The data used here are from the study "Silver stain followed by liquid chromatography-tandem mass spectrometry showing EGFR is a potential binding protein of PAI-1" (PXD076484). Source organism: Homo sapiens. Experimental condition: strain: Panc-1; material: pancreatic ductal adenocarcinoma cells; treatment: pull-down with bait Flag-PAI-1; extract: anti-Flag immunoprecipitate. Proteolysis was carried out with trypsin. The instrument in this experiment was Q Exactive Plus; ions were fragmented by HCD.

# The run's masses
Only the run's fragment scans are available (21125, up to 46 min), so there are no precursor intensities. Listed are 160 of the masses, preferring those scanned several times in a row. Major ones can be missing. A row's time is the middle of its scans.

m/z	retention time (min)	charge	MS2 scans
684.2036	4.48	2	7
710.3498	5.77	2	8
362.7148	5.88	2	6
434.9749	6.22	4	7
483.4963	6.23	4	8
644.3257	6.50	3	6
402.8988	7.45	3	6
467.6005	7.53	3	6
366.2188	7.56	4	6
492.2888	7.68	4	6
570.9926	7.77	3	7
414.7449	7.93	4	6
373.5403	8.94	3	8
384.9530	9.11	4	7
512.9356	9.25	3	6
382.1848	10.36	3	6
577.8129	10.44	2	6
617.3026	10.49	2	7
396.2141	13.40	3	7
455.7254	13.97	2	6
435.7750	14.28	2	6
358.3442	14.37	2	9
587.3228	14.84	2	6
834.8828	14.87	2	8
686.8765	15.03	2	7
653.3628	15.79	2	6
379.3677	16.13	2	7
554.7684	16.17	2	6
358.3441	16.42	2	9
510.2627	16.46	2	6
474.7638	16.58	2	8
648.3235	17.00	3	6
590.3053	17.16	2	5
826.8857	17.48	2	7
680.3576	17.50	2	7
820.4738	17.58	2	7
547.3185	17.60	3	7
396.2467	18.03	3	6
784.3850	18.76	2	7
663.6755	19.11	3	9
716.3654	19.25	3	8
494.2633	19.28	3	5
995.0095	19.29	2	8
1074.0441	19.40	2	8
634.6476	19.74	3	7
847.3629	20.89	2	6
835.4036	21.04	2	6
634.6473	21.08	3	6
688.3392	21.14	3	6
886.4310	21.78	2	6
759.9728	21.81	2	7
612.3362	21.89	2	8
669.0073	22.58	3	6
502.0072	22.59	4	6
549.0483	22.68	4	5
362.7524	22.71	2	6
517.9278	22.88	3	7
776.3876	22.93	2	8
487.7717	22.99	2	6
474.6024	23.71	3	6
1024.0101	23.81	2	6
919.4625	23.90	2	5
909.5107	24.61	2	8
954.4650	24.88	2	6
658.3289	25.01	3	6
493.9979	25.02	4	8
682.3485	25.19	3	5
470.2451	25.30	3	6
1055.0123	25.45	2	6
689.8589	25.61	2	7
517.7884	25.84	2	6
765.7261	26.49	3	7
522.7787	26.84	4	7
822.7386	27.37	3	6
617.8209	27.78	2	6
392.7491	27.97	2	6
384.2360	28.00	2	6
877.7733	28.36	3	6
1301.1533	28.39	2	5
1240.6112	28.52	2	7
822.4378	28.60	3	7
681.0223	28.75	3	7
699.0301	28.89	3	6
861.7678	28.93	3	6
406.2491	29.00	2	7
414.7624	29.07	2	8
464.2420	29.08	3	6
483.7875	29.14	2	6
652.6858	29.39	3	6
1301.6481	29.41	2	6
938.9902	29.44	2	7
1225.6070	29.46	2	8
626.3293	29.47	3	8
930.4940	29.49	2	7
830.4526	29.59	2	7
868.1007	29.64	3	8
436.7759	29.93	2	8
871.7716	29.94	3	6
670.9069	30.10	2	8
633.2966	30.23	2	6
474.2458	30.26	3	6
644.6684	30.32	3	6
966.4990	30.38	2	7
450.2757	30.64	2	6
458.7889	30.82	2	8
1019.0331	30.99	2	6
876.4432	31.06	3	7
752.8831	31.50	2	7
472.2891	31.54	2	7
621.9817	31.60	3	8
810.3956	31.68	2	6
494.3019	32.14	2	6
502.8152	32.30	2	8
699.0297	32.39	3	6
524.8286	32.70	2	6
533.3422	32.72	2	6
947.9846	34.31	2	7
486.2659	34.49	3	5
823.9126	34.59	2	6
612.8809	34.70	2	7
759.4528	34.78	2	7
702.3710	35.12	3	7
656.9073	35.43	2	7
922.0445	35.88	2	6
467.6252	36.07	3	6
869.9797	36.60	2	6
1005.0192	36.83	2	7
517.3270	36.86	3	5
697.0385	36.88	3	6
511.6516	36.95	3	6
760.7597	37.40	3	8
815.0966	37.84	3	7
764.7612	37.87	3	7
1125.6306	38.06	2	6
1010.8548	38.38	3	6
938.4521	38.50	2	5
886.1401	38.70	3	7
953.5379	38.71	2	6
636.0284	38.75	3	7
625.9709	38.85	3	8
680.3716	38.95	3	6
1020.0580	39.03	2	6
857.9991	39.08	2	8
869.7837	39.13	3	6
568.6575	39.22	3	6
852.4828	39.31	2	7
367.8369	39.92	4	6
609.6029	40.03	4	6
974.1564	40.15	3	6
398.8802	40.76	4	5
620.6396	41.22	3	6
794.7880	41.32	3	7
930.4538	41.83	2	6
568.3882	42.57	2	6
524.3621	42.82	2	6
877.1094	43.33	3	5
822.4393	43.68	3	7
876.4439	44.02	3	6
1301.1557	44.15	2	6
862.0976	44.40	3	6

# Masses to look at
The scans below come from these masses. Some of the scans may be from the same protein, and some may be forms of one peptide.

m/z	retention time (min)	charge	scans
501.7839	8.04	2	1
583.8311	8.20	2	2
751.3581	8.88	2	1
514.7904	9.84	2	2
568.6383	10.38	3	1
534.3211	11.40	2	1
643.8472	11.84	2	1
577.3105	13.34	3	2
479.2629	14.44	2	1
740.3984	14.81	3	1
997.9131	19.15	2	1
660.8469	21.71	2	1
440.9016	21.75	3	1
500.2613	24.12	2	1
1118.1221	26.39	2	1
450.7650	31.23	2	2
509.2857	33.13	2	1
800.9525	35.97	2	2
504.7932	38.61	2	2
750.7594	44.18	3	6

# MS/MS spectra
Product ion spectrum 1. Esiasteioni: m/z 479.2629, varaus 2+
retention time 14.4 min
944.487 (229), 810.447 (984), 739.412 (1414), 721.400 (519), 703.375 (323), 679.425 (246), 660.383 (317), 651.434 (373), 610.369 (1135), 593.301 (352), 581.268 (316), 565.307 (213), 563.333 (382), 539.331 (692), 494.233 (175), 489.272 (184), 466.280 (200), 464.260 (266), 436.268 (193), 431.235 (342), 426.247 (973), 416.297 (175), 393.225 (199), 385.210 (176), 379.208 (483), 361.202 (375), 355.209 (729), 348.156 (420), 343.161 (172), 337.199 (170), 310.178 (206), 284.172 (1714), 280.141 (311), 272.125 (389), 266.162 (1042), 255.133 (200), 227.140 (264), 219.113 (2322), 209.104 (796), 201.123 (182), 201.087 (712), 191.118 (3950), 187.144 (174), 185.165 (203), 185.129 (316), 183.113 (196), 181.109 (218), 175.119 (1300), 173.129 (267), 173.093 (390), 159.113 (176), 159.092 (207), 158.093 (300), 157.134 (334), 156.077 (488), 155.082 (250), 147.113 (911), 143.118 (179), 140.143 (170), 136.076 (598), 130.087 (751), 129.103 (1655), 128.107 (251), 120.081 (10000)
Ions assigned: 120.081 -> F immonium; 129.103 -> y(1)-H2O; 130.087 -> y(1)-NH3; 147.113 -> y(1); 157.134 -> internal AL-CO; 173.093 -> internal AE-CO; 181.109 -> internal AH-CO; 185.129 -> internal AL; 191.118 -> a(2); 201.087 -> internal AE; 209.104 -> internal AH; 219.113 -> b(2); 266.162 -> y(2)-H2O; 272.125 -> internal AEA; 280.141 -> internal AAH; 284.172 -> y(2); 337.199 -> y(3)-H2O; 348.156 -> b(3); 355.209 -> y(3); 361.202 -> y(7)-H2O++; 385.210 -> internal AEAL; 393.225 -> internal LAAH; 426.247 -> y(4); 539.331 -> y(5); 610.369 -> y(6); 721.400 -> y(7)-H2O; 739.412 -> y(7); 810.447 -> y(8)
Best hit: FAEALAAHK, probability 0.99
Protein: Protein disulfide-isomerase (P4HB, P07237)

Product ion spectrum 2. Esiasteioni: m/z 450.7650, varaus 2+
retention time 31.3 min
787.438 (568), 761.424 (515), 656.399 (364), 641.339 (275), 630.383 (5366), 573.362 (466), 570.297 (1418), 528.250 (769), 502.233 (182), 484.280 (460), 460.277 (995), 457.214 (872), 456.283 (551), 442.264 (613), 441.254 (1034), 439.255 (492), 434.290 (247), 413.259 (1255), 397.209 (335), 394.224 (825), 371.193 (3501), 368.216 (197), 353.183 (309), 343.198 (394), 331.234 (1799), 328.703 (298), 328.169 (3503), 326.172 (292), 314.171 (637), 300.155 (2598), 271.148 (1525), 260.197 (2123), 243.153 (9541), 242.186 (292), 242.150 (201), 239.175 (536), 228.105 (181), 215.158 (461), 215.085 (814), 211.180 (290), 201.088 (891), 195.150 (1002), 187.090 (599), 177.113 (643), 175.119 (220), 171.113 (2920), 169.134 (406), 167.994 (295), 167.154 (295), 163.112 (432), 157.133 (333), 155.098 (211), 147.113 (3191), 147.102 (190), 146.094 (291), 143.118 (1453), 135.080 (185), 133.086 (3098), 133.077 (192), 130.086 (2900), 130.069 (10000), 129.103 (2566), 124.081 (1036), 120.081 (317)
Ions assigned: 129.103 -> y(1)-H2O; 130.086 -> y(1)-NH3; 147.113 -> y(1); 242.186 -> y(2)-H2O; 260.197 -> y(2); 328.703 -> y(6)++; 331.234 -> y(3); 394.224 -> y(7)++; 570.297 -> b(5); 641.339 -> b(6); 656.399 -> y(6); 787.438 -> y(7)
Best hit: LMIDPALK, probability 0.95
Protein: Histone-lysine N-methyltransferase SETD1B (SETD1B, Q9UPS6)

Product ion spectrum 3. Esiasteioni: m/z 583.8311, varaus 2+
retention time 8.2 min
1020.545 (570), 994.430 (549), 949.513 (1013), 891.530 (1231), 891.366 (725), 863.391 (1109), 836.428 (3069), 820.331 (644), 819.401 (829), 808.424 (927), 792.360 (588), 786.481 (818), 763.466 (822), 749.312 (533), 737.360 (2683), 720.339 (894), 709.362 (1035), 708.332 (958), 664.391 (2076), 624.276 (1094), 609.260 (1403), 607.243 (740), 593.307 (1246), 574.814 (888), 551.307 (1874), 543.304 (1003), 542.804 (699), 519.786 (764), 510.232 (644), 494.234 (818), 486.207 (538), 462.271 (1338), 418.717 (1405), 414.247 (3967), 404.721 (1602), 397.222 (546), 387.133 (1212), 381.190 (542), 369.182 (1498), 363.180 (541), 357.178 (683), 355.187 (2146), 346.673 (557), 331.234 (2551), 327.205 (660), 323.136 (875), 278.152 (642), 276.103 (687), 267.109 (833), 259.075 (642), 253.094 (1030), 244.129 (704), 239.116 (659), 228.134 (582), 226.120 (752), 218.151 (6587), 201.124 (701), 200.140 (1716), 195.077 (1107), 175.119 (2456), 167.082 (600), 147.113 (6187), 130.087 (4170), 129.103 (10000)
Ions assigned: 129.103 -> y(1)-H2O; 130.087 -> y(1)-NH3; 147.113 -> y(1); 200.140 -> y(2)-H2O; 201.124 -> y(2)-NH3; 218.151 -> y(2); 226.120 -> b(2)-H2O; 228.134 -> internal NI; 239.116 -> internal HE-CO; 244.129 -> b(2); 253.094 -> internal DH; 267.109 -> internal HE; 327.205 -> internal NIV; 331.234 -> y(3); 357.178 -> internal ENI; 363.180 -> b(3)-H2O; 369.182 -> b(6)++; 381.190 -> b(3); 418.717 -> b(7)++; 462.271 -> y(8)++; 494.234 -> internal HENI; 510.232 -> b(4); 519.786 -> y(9)++; 607.243 -> b(5)-NH3; 624.276 -> b(5); 709.362 -> a(6); 720.339 -> b(6)-NH3; 737.360 -> b(6); 786.481 -> y(7); 819.401 -> b(7)-NH3; 836.428 -> b(7); 949.513 -> b(8); 1020.545 -> b(9)
Best hit: KDHENIVIAK, probability 0.99
Protein: Protein disulfide-isomerase (P4HB, P07237)

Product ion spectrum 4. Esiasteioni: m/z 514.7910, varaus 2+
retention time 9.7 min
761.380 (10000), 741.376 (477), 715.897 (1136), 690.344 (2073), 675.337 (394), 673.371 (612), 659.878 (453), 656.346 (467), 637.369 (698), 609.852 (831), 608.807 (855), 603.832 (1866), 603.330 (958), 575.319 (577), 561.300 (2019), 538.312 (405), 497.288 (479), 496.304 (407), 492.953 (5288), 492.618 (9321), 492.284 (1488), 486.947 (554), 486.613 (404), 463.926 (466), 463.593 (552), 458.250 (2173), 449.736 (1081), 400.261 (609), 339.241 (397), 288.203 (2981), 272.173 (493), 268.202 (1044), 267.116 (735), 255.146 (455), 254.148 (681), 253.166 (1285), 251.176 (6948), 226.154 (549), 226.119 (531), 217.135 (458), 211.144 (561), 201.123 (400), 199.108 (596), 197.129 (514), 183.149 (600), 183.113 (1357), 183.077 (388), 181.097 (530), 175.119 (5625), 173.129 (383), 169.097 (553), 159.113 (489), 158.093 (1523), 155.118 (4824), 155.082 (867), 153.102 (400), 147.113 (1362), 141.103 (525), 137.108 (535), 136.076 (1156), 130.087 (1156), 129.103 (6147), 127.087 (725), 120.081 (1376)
Ions assigned: 158.093 -> y(1)-NH3; 175.119 -> y(1); 251.176 -> b(2)-NH3; 254.148 -> b(5)-H2O++; 268.202 -> b(2); 288.203 -> y(2); 339.241 -> b(3); 561.300 -> y(5); 690.344 -> y(6); 741.376 -> b(7); 761.380 -> y(7)
Best hit: [+26.0157]-LKAEGSEIR, probability 0.80; alternatively other, probability 0.20
Protein: Protein disulfide-isomerase (P4HB, P07237), if the peptide is right

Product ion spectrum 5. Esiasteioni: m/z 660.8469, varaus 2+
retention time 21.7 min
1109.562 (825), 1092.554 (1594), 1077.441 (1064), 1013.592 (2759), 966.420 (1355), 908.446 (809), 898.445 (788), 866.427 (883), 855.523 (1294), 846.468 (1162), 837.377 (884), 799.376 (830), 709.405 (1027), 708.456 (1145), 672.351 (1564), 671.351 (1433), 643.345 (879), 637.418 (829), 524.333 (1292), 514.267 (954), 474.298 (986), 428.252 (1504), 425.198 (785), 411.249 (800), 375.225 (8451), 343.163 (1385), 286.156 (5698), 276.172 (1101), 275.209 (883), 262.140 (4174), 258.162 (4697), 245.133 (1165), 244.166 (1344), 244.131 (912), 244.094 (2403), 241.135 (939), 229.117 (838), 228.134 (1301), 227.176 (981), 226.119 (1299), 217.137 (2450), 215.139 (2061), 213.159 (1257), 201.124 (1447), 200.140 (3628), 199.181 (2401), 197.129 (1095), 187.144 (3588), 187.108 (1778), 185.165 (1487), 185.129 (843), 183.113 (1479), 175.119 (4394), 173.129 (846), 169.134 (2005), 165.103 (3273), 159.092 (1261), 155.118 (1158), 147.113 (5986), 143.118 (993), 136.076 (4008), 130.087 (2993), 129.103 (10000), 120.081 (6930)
Ions assigned: 120.081 -> F immonium; 175.119 -> y(1); 411.249 -> y(3); 524.333 -> y(4); 637.418 -> y(5); 708.456 -> y(6); 855.523 -> y(7); 1013.592 -> y(9)
Best hit: FC[+57.0215]GTFAILHVR, probability 0.90
Protein: Glucose 1,6-bisphosphate synthase (PGM2L1, Q6PCE3)

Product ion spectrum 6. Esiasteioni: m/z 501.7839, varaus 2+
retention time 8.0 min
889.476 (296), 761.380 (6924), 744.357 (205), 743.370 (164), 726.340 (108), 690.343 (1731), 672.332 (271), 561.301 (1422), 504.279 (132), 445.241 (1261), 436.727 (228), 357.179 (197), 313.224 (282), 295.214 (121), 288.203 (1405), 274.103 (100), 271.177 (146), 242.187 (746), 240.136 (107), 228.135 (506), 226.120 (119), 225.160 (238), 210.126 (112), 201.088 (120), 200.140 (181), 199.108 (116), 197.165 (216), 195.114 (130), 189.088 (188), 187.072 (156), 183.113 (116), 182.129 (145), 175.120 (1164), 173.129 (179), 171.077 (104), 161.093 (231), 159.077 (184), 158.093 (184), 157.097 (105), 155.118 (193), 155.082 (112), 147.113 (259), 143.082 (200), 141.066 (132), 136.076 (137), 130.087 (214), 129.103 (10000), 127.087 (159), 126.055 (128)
Ions assigned: 158.093 -> y(1)-NH3; 159.077 -> internal EG-CO; 175.120 -> y(1); 187.072 -> internal EG; 200.140 -> internal KA; 201.088 -> internal AE; 225.160 -> b(2)-NH3; 242.187 -> b(2); 271.177 -> y(2)-NH3; 274.103 -> internal EGS; 288.203 -> y(2); 295.214 -> b(3)-H2O; 313.224 -> b(3); 436.727 -> y(8)-NH3++; 445.241 -> y(8)++; 504.279 -> y(4); 561.301 -> y(5); 672.332 -> y(6)-H2O; 690.343 -> y(6); 743.370 -> y(7)-H2O; 744.357 -> y(7)-NH3; 761.380 -> y(7); 889.476 -> y(8)
Best hit: LKAEGSEIR, probability 0.99
Protein: Protein disulfide-isomerase (P4HB, P07237)

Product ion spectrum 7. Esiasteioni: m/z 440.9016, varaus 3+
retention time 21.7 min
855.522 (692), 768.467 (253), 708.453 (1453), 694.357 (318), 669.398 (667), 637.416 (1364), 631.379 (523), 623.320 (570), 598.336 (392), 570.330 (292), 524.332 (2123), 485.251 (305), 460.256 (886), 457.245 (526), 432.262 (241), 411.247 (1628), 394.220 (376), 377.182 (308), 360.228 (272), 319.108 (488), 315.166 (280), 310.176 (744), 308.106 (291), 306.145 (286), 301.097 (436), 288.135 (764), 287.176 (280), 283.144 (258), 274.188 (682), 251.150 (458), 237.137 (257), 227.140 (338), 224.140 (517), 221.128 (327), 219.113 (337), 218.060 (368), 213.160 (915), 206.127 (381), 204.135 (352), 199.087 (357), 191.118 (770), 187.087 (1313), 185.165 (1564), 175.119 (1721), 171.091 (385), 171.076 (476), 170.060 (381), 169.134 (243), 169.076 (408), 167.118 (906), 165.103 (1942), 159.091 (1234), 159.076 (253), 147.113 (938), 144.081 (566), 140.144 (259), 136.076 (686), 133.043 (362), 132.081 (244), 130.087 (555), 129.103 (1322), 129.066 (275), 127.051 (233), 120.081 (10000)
Same neutral mass as scan 5, in a different charge state and at about the same time. The peaks in common include that scan's y(1), y(3), y(4), y(5), y(6) and y(7).
Ions assigned: 120.081 -> F immonium; 133.043 -> C(cam) immonium; 159.076 -> internal GT; 175.119 -> y(1); 191.118 -> internal FA-CO; 206.127 -> y(3)++; 218.060 -> internal C[+57.0215]G; 219.113 -> internal FA; 237.137 -> internal HV; 251.150 -> internal LH; 274.188 -> y(2); 288.135 -> internal GTF-H2O; 301.097 -> internal C[+57.0215]GT-H2O; 306.145 -> internal GTF; 308.106 -> b(2); 319.108 -> internal C[+57.0215]GT; 377.182 -> internal GTFA; 394.220 -> y(3)-NH3; 411.247 -> y(3); 524.332 -> y(4); 637.416 -> y(5); 708.453 -> y(6); 855.522 -> y(7)
Best hit: FC[+57.0215]GTFAILHVR, probability 0.99
Protein: Glucose 1,6-bisphosphate synthase (PGM2L1, Q6PCE3)

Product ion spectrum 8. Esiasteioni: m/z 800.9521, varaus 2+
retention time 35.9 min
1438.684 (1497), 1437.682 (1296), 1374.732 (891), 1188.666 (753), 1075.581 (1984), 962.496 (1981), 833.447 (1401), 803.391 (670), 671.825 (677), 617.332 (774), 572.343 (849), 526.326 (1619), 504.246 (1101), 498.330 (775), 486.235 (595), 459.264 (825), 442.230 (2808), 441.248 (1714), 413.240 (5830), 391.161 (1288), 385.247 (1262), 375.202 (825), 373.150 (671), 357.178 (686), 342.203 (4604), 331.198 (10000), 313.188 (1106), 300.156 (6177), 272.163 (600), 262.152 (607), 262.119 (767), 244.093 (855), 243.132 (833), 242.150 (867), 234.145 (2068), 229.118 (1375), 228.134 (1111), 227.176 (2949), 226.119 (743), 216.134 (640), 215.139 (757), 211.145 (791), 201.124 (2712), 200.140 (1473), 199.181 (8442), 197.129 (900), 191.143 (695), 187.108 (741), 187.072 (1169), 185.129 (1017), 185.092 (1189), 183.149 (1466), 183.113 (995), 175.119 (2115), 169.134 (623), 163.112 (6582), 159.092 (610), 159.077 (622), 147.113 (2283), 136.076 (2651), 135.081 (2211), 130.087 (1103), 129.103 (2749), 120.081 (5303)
Ions assigned: 120.081 -> F immonium; 129.103 -> y(1)-H2O; 130.087 -> y(1)-NH3; 147.113 -> y(1); 159.077 -> internal DA-CO; 185.092 -> internal PS; 185.129 -> internal AL; 187.072 -> internal DA; 199.181 -> a(2); 201.124 -> internal ID-CO; 215.139 -> internal IE-CO; 216.134 -> y(2)-H2O; 226.119 -> internal QP; 227.176 -> b(2); 229.118 -> internal ID; 234.145 -> y(2); 242.150 -> internal LQ; 243.132 -> internal IE; 244.093 -> internal EN; 262.119 -> internal NF; 300.156 -> internal IDA; 313.188 -> y(3)-H2O; 331.198 -> y(3); 342.203 -> b(3); 357.178 -> internal IEN; 373.150 -> internal ENF-H2O; 375.202 -> internal NFL; 385.247 -> a(4); 391.161 -> internal ENF; 413.240 -> b(4); 441.248 -> y(4)-H2O; 442.230 -> y(4)-NH3; 498.330 -> a(5); 504.246 -> internal IENF; 526.326 -> b(5); 572.343 -> y(5); 833.447 -> y(7); 962.496 -> y(8); 1075.581 -> y(9); 1188.666 -> y(10); 1374.732 -> y(12)
Best hit: LIDALIENFLQPSK, probability 0.99
Protein: Glucose 1,6-bisphosphate synthase (PGM2L1, Q6PCE3)

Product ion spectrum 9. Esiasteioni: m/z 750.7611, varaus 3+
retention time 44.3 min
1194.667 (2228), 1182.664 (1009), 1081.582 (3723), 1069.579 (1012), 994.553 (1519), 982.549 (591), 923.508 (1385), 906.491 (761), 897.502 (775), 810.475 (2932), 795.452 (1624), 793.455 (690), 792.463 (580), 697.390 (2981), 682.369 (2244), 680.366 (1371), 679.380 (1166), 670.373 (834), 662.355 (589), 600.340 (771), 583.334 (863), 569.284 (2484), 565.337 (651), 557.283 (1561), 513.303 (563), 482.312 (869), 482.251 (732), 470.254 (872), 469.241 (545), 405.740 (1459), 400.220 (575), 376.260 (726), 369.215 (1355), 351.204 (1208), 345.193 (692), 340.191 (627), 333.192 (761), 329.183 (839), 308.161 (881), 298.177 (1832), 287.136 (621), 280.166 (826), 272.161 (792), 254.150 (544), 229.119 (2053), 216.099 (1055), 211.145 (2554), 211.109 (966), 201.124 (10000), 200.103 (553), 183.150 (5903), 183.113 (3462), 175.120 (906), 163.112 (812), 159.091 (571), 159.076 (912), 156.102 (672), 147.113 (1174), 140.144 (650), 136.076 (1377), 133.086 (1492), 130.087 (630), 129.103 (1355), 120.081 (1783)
Ions assigned: no assignments
Best hit: unknown

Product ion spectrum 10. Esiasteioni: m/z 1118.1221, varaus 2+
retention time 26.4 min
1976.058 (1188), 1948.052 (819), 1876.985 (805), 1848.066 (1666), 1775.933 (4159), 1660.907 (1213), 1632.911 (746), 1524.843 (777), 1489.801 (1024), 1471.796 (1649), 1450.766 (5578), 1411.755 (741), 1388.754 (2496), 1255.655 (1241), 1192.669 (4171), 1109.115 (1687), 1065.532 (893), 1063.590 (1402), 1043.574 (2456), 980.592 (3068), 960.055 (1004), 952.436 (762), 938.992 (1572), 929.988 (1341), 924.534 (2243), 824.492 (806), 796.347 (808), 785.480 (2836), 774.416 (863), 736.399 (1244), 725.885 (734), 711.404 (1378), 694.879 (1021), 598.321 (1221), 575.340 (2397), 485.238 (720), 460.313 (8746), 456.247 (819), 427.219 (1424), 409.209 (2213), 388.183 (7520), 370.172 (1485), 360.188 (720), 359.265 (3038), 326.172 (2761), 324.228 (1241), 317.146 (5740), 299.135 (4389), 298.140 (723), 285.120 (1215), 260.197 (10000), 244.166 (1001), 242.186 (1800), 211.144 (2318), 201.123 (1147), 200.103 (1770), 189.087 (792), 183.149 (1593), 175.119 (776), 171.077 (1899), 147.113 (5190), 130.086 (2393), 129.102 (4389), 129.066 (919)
Ions assigned: 129.102 -> y(1)-H2O; 130.086 -> y(1)-NH3; 147.113 -> y(1); 171.077 -> b(2)-H2O; 183.149 -> internal PL-CO; 189.087 -> b(2); 200.103 -> internal QA; 201.123 -> internal TV; 211.144 -> internal PL; 242.186 -> y(2)-H2O; 260.197 -> y(2); 299.135 -> b(3)-H2O; 317.146 -> b(3); 324.228 -> internal PLI; 326.172 -> internal PLD; 359.265 -> y(3); 360.188 -> a(4); 370.172 -> b(4)-H2O; 388.183 -> b(4); 427.219 -> internal PLDT; 460.313 -> y(4); 485.238 -> b(5); 575.340 -> y(5); 598.321 -> b(6); 711.404 -> b(7); 725.885 -> b(14)++; 774.416 -> b(15)++; 785.480 -> y(7); 824.492 -> b(8); 924.534 -> y(17)++; 929.988 -> b(18)-H2O++; 938.992 -> b(18)++; 960.055 -> y(18)++; 980.592 -> b(9); 1043.574 -> y(10); 1109.115 -> p-H2O++; 1192.669 -> b(11); 1255.655 -> y(12); 1411.755 -> y(13); 1450.766 -> b(14); 1524.843 -> y(14); 1632.911 -> a(16); 1660.907 -> b(16); 1775.933 -> b(17); 1848.066 -> y(17); 1876.985 -> b(18); 1948.052 -> a(19); 1976.058 -> b(19)
Best hit: STQAPLIIRPDSGNPLDTVLK, probability 0.99
Protein: Nicotinamide phosphoribosyltransferase (NAMPT, P43490)

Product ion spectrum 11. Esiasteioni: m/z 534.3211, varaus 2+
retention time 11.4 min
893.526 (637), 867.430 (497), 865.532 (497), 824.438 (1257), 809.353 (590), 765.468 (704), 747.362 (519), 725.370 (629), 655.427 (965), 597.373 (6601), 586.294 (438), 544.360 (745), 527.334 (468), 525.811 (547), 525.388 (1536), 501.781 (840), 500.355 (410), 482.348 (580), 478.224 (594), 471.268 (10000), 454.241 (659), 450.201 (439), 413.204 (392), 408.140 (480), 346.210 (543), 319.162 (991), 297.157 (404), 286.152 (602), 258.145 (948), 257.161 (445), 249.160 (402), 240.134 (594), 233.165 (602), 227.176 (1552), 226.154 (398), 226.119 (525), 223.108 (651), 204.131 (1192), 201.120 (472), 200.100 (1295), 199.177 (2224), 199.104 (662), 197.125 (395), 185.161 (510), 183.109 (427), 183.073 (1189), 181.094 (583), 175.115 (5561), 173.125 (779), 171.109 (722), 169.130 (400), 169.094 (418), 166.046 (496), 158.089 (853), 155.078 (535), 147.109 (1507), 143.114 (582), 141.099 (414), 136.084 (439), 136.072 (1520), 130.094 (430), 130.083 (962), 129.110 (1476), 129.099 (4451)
Ions assigned: 199.177 -> a(2); 227.176 -> b(2); 233.165 -> b(4)-NH3++; 286.152 -> y(2)-NH3; 297.157 -> internal PAQ; 454.241 -> y(4)-NH3; 471.268 -> y(4); 482.348 -> b(4); 525.811 -> p-NH3++; 586.294 -> y(5); 597.373 -> b(5); 725.370 -> y(6)-NH3; 765.468 -> b(7); 824.438 -> y(7)-NH3; 865.532 -> a(8); 893.526 -> b(8)
Best hit: LLVRDPAQR, probability 0.99
Protein: Serine/threonine-protein kinase PAK 4 (PAK4, O96013)

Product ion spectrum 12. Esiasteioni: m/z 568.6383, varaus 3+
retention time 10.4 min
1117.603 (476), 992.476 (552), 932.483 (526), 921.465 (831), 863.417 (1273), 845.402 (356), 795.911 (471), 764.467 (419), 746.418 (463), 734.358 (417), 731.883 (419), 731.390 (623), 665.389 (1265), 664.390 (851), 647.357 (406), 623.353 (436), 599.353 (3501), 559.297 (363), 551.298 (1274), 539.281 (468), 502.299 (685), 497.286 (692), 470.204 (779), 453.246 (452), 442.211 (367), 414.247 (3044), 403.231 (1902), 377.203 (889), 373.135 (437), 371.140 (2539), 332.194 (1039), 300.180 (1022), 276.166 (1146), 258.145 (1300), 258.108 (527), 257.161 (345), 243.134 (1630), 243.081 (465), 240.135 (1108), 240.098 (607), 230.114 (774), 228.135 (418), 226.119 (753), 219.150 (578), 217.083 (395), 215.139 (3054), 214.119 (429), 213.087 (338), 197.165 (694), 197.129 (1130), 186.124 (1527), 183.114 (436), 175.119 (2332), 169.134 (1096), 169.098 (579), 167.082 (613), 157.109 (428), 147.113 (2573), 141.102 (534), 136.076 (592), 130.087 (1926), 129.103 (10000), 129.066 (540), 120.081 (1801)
Ions assigned: 120.081 -> F immonium; 129.103 -> y(1)-H2O; 130.087 -> y(1)-NH3; 147.113 -> y(1); 215.139 -> a(2); 228.135 -> internal VAG; 243.134 -> b(2); 257.161 -> y(2)-H2O; 258.145 -> y(2)-NH3; 300.180 -> y(6)++; 332.194 -> y(3); 403.231 -> y(4); 453.246 -> internal PVAGQ; 502.299 -> y(5); 599.353 -> y(6); 623.353 -> y(12)++; 731.390 -> y(14)++; 746.418 -> y(7); 795.911 -> y(15)++; 932.483 -> y(9); 1117.603 -> y(11)
Best hit: IESEKGKDAFPVAGQK, probability 0.99
Protein: UV excision repair protein RAD23 homolog B (RAD23B, P54727)

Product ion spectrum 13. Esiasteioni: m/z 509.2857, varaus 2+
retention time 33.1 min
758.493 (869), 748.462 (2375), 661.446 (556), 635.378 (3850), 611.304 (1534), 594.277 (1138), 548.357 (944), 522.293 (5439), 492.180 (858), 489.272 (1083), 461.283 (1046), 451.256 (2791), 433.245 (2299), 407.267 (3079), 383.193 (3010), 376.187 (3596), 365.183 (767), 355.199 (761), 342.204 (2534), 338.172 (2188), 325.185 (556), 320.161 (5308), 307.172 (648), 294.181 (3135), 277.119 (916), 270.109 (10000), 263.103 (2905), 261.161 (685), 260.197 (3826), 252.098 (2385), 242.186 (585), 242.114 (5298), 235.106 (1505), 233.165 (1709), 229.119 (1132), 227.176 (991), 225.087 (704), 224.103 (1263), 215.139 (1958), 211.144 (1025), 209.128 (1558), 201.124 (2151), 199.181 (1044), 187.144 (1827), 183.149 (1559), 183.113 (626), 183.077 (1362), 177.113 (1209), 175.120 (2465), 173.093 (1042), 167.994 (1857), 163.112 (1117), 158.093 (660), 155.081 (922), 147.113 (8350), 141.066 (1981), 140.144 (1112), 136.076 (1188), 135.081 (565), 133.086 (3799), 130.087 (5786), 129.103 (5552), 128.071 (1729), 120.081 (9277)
Ions assigned: 120.081 -> F immonium; 128.071 -> a(1); 129.103 -> y(1)-H2O; 130.087 -> y(1)-NH3; 147.113 -> y(1); 199.181 -> internal LL-CO; 201.124 -> internal LD-CO; 227.176 -> internal LL; 229.119 -> internal LD; 233.165 -> internal FI-CO; 235.106 -> internal DF-CO; 242.114 -> a(2); 242.186 -> y(2)-H2O; 252.098 -> b(2)-H2O; 260.197 -> y(2); 261.161 -> internal FI; 263.103 -> internal DF; 270.109 -> b(2); 342.204 -> internal LLD; 355.199 -> a(3); 365.183 -> b(3)-H2O; 376.187 -> internal LDF; 383.193 -> b(3); 407.267 -> y(3); 489.272 -> internal LLDF; 522.293 -> y(4); 594.277 -> b(5)-NH3; 611.304 -> b(5); 635.378 -> y(5); 748.462 -> y(6)
Best hit: [+26.0157]-ENLLDFIK, probability 0.85; alternatively other, probability 0.15
Protein: Protein disulfide-isomerase (P4HB, P07237)

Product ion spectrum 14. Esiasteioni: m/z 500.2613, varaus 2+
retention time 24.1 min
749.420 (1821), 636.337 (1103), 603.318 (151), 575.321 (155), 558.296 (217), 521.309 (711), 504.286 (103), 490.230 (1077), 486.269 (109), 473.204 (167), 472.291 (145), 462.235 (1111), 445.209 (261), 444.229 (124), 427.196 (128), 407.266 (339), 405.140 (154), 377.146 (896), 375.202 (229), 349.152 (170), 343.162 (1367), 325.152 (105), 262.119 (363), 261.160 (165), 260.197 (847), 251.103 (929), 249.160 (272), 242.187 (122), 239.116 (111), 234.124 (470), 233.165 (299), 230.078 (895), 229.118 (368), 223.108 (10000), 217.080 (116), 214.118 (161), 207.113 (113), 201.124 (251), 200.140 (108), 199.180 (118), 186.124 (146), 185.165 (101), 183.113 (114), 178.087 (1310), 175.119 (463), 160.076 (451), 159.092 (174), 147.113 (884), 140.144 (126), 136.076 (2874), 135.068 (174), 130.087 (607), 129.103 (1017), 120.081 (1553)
Ions assigned: 120.081 -> F immonium; 129.103 -> y(1)-H2O; 130.087 -> y(1)-NH3; 136.076 -> Y immonium; 147.113 -> y(1); 201.124 -> internal LD-CO; 223.108 -> a(2); 229.118 -> internal LD; 230.078 -> internal DN; 234.124 -> internal NF-CO; 242.187 -> y(2)-H2O; 251.103 -> b(2); 260.197 -> y(2); 261.160 -> y(4)++; 262.119 -> internal NF; 343.162 -> internal LDN; 375.202 -> internal NFI; 377.146 -> internal DNF; 407.266 -> y(3); 490.230 -> internal LDNF; 504.286 -> y(4)-NH3; 521.309 -> y(4); 636.337 -> y(5); 749.420 -> y(6)
Best hit: SYLDNFIK, probability 0.99
Protein: Serine/threonine-protein kinase PAK 4 (PAK4, O96013)

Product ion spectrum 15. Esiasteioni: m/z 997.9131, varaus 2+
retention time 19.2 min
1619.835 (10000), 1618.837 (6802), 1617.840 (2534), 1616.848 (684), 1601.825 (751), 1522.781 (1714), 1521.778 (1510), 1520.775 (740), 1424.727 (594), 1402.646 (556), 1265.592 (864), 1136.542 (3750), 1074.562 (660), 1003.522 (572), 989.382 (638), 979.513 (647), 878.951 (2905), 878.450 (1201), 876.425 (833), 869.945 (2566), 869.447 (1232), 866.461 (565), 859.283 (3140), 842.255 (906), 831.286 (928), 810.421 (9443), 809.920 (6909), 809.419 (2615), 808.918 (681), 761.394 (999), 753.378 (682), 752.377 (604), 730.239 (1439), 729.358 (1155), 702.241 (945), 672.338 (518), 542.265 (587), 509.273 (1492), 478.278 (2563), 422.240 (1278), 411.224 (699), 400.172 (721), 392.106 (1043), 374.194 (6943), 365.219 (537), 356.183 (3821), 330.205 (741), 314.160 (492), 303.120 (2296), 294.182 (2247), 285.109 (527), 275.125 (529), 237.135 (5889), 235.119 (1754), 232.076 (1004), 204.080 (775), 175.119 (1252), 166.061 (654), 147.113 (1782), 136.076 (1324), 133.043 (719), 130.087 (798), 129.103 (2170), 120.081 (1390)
Ions assigned: 120.081 -> F immonium; 129.103 -> y(1)-H2O; 130.087 -> y(1)-NH3; 133.043 -> a(1); 136.076 -> Y immonium; 147.113 -> y(1); 204.080 -> a(2); 232.076 -> b(2); 294.182 -> y(2); 365.219 -> y(3); 392.106 -> b(3); 422.240 -> y(4); 509.273 -> y(5); 672.338 -> y(6); 702.241 -> a(6); 729.358 -> y(7); 730.239 -> b(6); 831.286 -> a(7); 842.255 -> b(7)-NH3; 859.283 -> b(7); 876.425 -> y(8); 1136.542 -> y(10); 1265.592 -> y(11); 1402.646 -> y(12)
Best hit: C[+57.0215]AC[+57.0215]SNHEPYFGYSGAFK, probability 0.99
Protein: Serotransferrin (TF, Q29443, Bos taurus), a common contaminant

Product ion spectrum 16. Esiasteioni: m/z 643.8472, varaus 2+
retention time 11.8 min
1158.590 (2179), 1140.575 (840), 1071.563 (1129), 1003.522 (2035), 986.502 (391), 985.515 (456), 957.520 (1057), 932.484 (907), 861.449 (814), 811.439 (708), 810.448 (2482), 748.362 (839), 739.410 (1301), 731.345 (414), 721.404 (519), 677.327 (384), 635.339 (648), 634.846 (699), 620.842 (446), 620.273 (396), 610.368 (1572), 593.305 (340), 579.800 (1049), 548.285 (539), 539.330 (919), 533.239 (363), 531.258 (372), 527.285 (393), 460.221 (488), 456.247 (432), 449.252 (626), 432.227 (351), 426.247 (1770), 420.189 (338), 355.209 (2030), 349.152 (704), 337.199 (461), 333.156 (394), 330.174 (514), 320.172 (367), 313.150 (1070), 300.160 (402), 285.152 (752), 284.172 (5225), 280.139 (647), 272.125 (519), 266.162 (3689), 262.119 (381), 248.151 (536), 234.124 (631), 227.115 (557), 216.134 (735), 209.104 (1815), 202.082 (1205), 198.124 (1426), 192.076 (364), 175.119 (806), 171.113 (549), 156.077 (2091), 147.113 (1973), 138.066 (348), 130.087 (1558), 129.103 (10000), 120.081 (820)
Against scan 1, this peptide measures about 329.17 Da heavier. Shared peaks include that scan's y(1), y(2), y(3), y(4), y(5), y(6), y(7) and y(8). Shifted by that mass: scan 1's b(2) to 548.285 (b(5) here), b(3) to 677.327 (b(6) here).
Ions assigned: 120.081 -> F immonium; 129.103 -> y(1)-H2O; 130.087 -> y(1)-NH3; 147.113 -> y(1); 198.124 -> b(2)-H2O; 202.082 -> internal SN; 209.104 -> internal AH; 216.134 -> b(2); 234.124 -> internal NF-CO; 262.119 -> internal NF; 266.162 -> y(2)-H2O; 272.125 -> internal AEA; 280.139 -> internal AAH; 284.172 -> y(2); 313.150 -> b(3)-NH3; 330.174 -> b(3); 333.156 -> internal NFA; 337.199 -> y(3)-H2O; 349.152 -> internal SNF; 355.209 -> y(3); 420.189 -> internal SNFA; 426.247 -> y(4); 460.221 -> b(4)-NH3; 531.258 -> b(5)-NH3; 539.330 -> y(5); 548.285 -> b(5); 579.800 -> y(11)++; 610.368 -> y(6); 634.846 -> p-H2O++; 635.339 -> p-NH3++; 677.327 -> b(6); 721.404 -> y(7)-H2O; 739.410 -> y(7); 748.362 -> b(7); 810.448 -> y(8); 861.449 -> b(8); 932.484 -> b(9); 957.520 -> y(9); 985.515 -> b(10)-H2O; 986.502 -> b(10)-NH3; 1003.522 -> b(10); 1071.563 -> y(10); 1140.575 -> b(11); 1158.590 -> y(11)
Best hit: KSNFAEALAAHK, probability 0.99
Protein: Protein disulfide-isomerase (P4HB, P07237)

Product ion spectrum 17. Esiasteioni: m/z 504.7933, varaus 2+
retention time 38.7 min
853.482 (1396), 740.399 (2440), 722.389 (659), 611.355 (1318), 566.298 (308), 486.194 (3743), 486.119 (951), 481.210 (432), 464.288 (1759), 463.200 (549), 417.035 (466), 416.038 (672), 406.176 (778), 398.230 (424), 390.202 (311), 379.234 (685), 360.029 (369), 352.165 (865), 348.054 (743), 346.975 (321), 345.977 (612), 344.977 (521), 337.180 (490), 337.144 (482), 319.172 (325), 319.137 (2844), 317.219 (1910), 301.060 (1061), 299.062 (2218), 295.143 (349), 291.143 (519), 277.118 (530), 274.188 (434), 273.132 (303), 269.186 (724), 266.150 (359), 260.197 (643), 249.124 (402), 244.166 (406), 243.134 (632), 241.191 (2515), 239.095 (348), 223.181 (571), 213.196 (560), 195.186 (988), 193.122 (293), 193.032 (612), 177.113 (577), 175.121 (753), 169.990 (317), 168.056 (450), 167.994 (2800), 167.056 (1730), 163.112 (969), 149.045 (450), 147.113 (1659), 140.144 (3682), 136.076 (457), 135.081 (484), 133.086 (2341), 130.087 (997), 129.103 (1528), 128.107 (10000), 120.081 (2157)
Ions assigned: 120.081 -> F immonium; 128.107 -> a(1); 129.103 -> y(1)-H2O; 130.087 -> y(1)-NH3; 147.113 -> y(1); 241.191 -> a(2); 260.197 -> y(2); 269.186 -> b(2); 317.219 -> y(3); 352.165 -> internal FFG; 390.202 -> internal LEF; 398.230 -> b(3); 464.288 -> y(4); 481.210 -> internal EFFG; 611.355 -> y(5); 722.389 -> y(6)-H2O; 740.399 -> y(6); 853.482 -> y(7)
Best hit: [+42.0106]-ILEFFGLK, probability 0.90
Protein: Protein disulfide-isomerase (P4HB, P07237)

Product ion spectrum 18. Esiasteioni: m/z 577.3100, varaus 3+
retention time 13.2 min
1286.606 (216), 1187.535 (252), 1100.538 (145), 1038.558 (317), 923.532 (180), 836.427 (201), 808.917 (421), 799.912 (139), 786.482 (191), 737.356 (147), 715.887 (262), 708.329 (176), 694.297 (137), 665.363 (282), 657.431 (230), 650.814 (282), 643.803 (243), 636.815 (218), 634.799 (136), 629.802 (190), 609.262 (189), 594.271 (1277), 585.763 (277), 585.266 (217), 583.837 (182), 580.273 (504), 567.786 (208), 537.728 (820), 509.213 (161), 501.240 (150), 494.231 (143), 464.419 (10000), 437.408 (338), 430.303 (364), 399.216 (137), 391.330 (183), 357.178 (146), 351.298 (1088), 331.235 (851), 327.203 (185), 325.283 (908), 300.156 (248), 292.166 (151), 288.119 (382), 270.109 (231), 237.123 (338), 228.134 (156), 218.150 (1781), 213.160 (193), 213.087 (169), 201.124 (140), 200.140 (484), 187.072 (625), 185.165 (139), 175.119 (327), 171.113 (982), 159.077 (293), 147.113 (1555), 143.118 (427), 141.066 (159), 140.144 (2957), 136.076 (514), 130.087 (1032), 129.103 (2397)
Compared with scan 3, this peptide measures about 563.26 Da heavier. Recurring here: that scan's y(1), y(2) and y(3). Shifted by that mass, divided by the ion's charge: that scan's b(5) to 1187.535 (b(10) here), b(6)++ to 650.814 (b(11)++ here).
Ions assigned: 129.103 -> y(1)-H2O; 130.087 -> y(1)-NH3; 136.076 -> Y immonium; 143.118 -> a(2); 147.113 -> y(1); 171.113 -> b(2); 200.140 -> y(2)-H2O; 201.124 -> y(2)-NH3; 218.150 -> y(2); 270.109 -> internal GET-H2O; 288.119 -> internal GET; 300.156 -> b(3); 327.203 -> internal NIV; 331.235 -> y(3); 357.178 -> internal ENI; 430.303 -> y(4); 583.837 -> y(10)++; 585.266 -> b(10)-H2O++; 585.763 -> b(10)-NH3++; 594.271 -> b(10)++; 650.814 -> b(11)++; 657.431 -> y(6); 665.363 -> y(11)++; 715.887 -> y(12)++; 799.912 -> y(14)-H2O++; 808.917 -> y(14)++; 923.532 -> y(8); 1038.558 -> y(9); 1187.535 -> b(10)
Best hit: LGETYKDHENIVIAK, probability 0.99
Protein: Protein disulfide-isomerase (P4HB, P07237)

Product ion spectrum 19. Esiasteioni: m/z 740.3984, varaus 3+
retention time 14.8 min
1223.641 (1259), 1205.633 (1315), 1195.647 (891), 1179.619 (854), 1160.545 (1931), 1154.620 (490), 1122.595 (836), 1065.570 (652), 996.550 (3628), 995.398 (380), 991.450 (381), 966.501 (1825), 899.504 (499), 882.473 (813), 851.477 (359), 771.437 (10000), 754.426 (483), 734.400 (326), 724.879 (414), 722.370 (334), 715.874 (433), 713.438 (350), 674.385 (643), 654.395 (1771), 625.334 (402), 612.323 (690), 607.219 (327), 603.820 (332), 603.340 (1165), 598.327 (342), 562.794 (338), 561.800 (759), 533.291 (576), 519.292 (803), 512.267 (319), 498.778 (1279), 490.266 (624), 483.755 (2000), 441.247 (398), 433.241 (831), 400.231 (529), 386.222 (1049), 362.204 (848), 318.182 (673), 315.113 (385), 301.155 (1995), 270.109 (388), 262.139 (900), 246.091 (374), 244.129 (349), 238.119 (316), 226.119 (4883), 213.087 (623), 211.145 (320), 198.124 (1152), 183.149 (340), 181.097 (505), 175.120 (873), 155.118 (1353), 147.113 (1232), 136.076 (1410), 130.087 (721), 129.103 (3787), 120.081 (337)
Ions assigned: 129.103 -> y(1)-H2O; 130.087 -> y(1)-NH3; 147.113 -> y(1); 183.149 -> internal PL-CO; 211.145 -> internal PL; 213.087 -> internal PD; 226.119 -> b(2)-H2O; 244.129 -> b(2); 270.109 -> internal GPD; 362.204 -> y(4); 386.222 -> y(9)++; 400.231 -> b(3); 433.241 -> y(5); 441.247 -> y(10)-H2O++; 483.755 -> b(9)++; 490.266 -> y(11)-NH3++; 498.778 -> y(11)++; 533.291 -> b(10)++; 561.800 -> b(11)++; 612.323 -> b(12)++; 674.385 -> y(8); 715.874 -> b(14)-H2O++; 724.879 -> b(14)++; 734.400 -> p-H2O+++; 754.426 -> b(7); 771.437 -> y(9); 851.477 -> b(8); 882.473 -> y(10)-NH3; 899.504 -> y(10); 966.501 -> b(9); 996.550 -> y(11); 1065.570 -> b(10); 1122.595 -> b(11); 1154.620 -> y(13); 1195.647 -> a(12); 1205.633 -> b(12)-H2O; 1223.641 -> b(12)
Best hit: DKRPLSGPDVGTPQPAGLASGAK, probability 0.99
Protein: Serine/threonine-protein kinase PAK 4 (PAK4, O96013)

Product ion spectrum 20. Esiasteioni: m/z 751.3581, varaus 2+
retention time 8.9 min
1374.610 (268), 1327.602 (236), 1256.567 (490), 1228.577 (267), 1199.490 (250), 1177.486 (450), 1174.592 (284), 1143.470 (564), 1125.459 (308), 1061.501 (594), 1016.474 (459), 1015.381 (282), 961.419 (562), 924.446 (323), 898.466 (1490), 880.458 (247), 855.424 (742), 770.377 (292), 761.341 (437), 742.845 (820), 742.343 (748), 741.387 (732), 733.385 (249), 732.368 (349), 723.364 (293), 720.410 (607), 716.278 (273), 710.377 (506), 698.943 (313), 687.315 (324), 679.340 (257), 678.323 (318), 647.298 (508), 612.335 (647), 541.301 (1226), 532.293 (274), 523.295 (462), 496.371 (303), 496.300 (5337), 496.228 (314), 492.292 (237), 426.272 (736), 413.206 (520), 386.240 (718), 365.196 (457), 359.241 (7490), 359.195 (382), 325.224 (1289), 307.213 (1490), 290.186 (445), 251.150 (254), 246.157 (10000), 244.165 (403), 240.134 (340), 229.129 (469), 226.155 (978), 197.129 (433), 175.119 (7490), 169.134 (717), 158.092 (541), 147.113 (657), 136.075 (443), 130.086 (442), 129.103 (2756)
Ions assigned: 158.092 -> y(1)-NH3; 169.134 -> internal PV-CO; 175.119 -> y(1); 197.129 -> internal PV; 226.155 -> b(2); 229.129 -> y(2)-NH3; 246.157 -> y(2); 251.150 -> internal HL; 307.213 -> b(3)-H2O; 325.224 -> b(3); 359.241 -> y(3); 413.206 -> internal PVTD; 426.272 -> b(4); 496.300 -> y(4); 523.295 -> b(5)-H2O; 541.301 -> b(5); 612.335 -> b(6); 647.298 -> y(5); 687.315 -> y(12)++; 723.364 -> b(7)-H2O; 741.387 -> b(7); 742.343 -> p-H2O++; 742.845 -> p-NH3++; 761.341 -> y(6); 855.424 -> b(8); 961.419 -> y(8); 1125.459 -> b(10)-H2O; 1143.470 -> b(10); 1177.486 -> y(10); 1256.567 -> b(11); 1327.602 -> b(12)
Best hit: KPVTDAENC[+47.9847]HLAR, probability 0.90
Protein: Serotransferrin (TF, Q29443, Bos taurus), a common contaminant

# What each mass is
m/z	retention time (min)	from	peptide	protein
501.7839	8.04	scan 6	LKAEGSEIR	P4HB
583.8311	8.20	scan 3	KDHENIVIAK	P4HB
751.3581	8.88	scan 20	KPVTDAENC[+47.9847]HLAR	TF of Bos taurus, a contaminant
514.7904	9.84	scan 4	[+26.0157]-LKAEGSEIR (uncertain)	P4HB, if the peptide is right
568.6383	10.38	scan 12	IESEKGKDAFPVAGQK	RAD23B
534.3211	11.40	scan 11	LLVRDPAQR	PAK4
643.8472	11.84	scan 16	KSNFAEALAAHK	P4HB
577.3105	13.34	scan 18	LGETYKDHENIVIAK	P4HB
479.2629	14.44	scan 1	FAEALAAHK	P4HB
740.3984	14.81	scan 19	DKRPLSGPDVGTPQPAGLASGAK	PAK4
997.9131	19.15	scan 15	C[+57.0215]AC[+57.0215]SNHEPYFGYSGAFK	TF of Bos taurus, a contaminant
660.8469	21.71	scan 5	FC[+57.0215]GTFAILHVR	PGM2L1
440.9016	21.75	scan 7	FC[+57.0215]GTFAILHVR	PGM2L1
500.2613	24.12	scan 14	SYLDNFIK	PAK4
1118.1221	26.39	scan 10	STQAPLIIRPDSGNPLDTVLK	NAMPT
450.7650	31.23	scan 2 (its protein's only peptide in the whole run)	LMIDPALK	SETD1B (rests on one peptide)
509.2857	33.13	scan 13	[+26.0157]-ENLLDFIK	P4HB
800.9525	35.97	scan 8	LIDALIENFLQPSK	PGM2L1
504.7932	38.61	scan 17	[+42.0106]-ILEFFGLK	P4HB
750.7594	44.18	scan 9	unassigned	-

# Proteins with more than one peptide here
- Scans 1, 3, 6, 13, 16, 17 and 18: 7 peptides of Protein disulfide-isomerase (P4HB, P07237). These scans cover residues 31-42, 70-78, 223-230, 301-308 and 410-424 of its 508 residues. Scan 4 may belong here too.
- Scans 5, 7 and 8: 2 peptides of Glucose 1,6-bisphosphate synthase (PGM2L1, Q6PCE3). These scans cover residues 519-529 and 601-614 of its 622 residues.
- Scans 11, 14 and 19: 3 peptides of Serine/threonine-protein kinase PAK 4 (PAK4, O96013). These scans cover residues 176-198, 319-326 and 552-560 of its 591 residues.
- Scans 15 and 20: 2 peptides of Serotransferrin (TF, Q29443, Bos taurus), a common contaminant. These scans cover residues 200-216 and 595-607 of its 704 residues.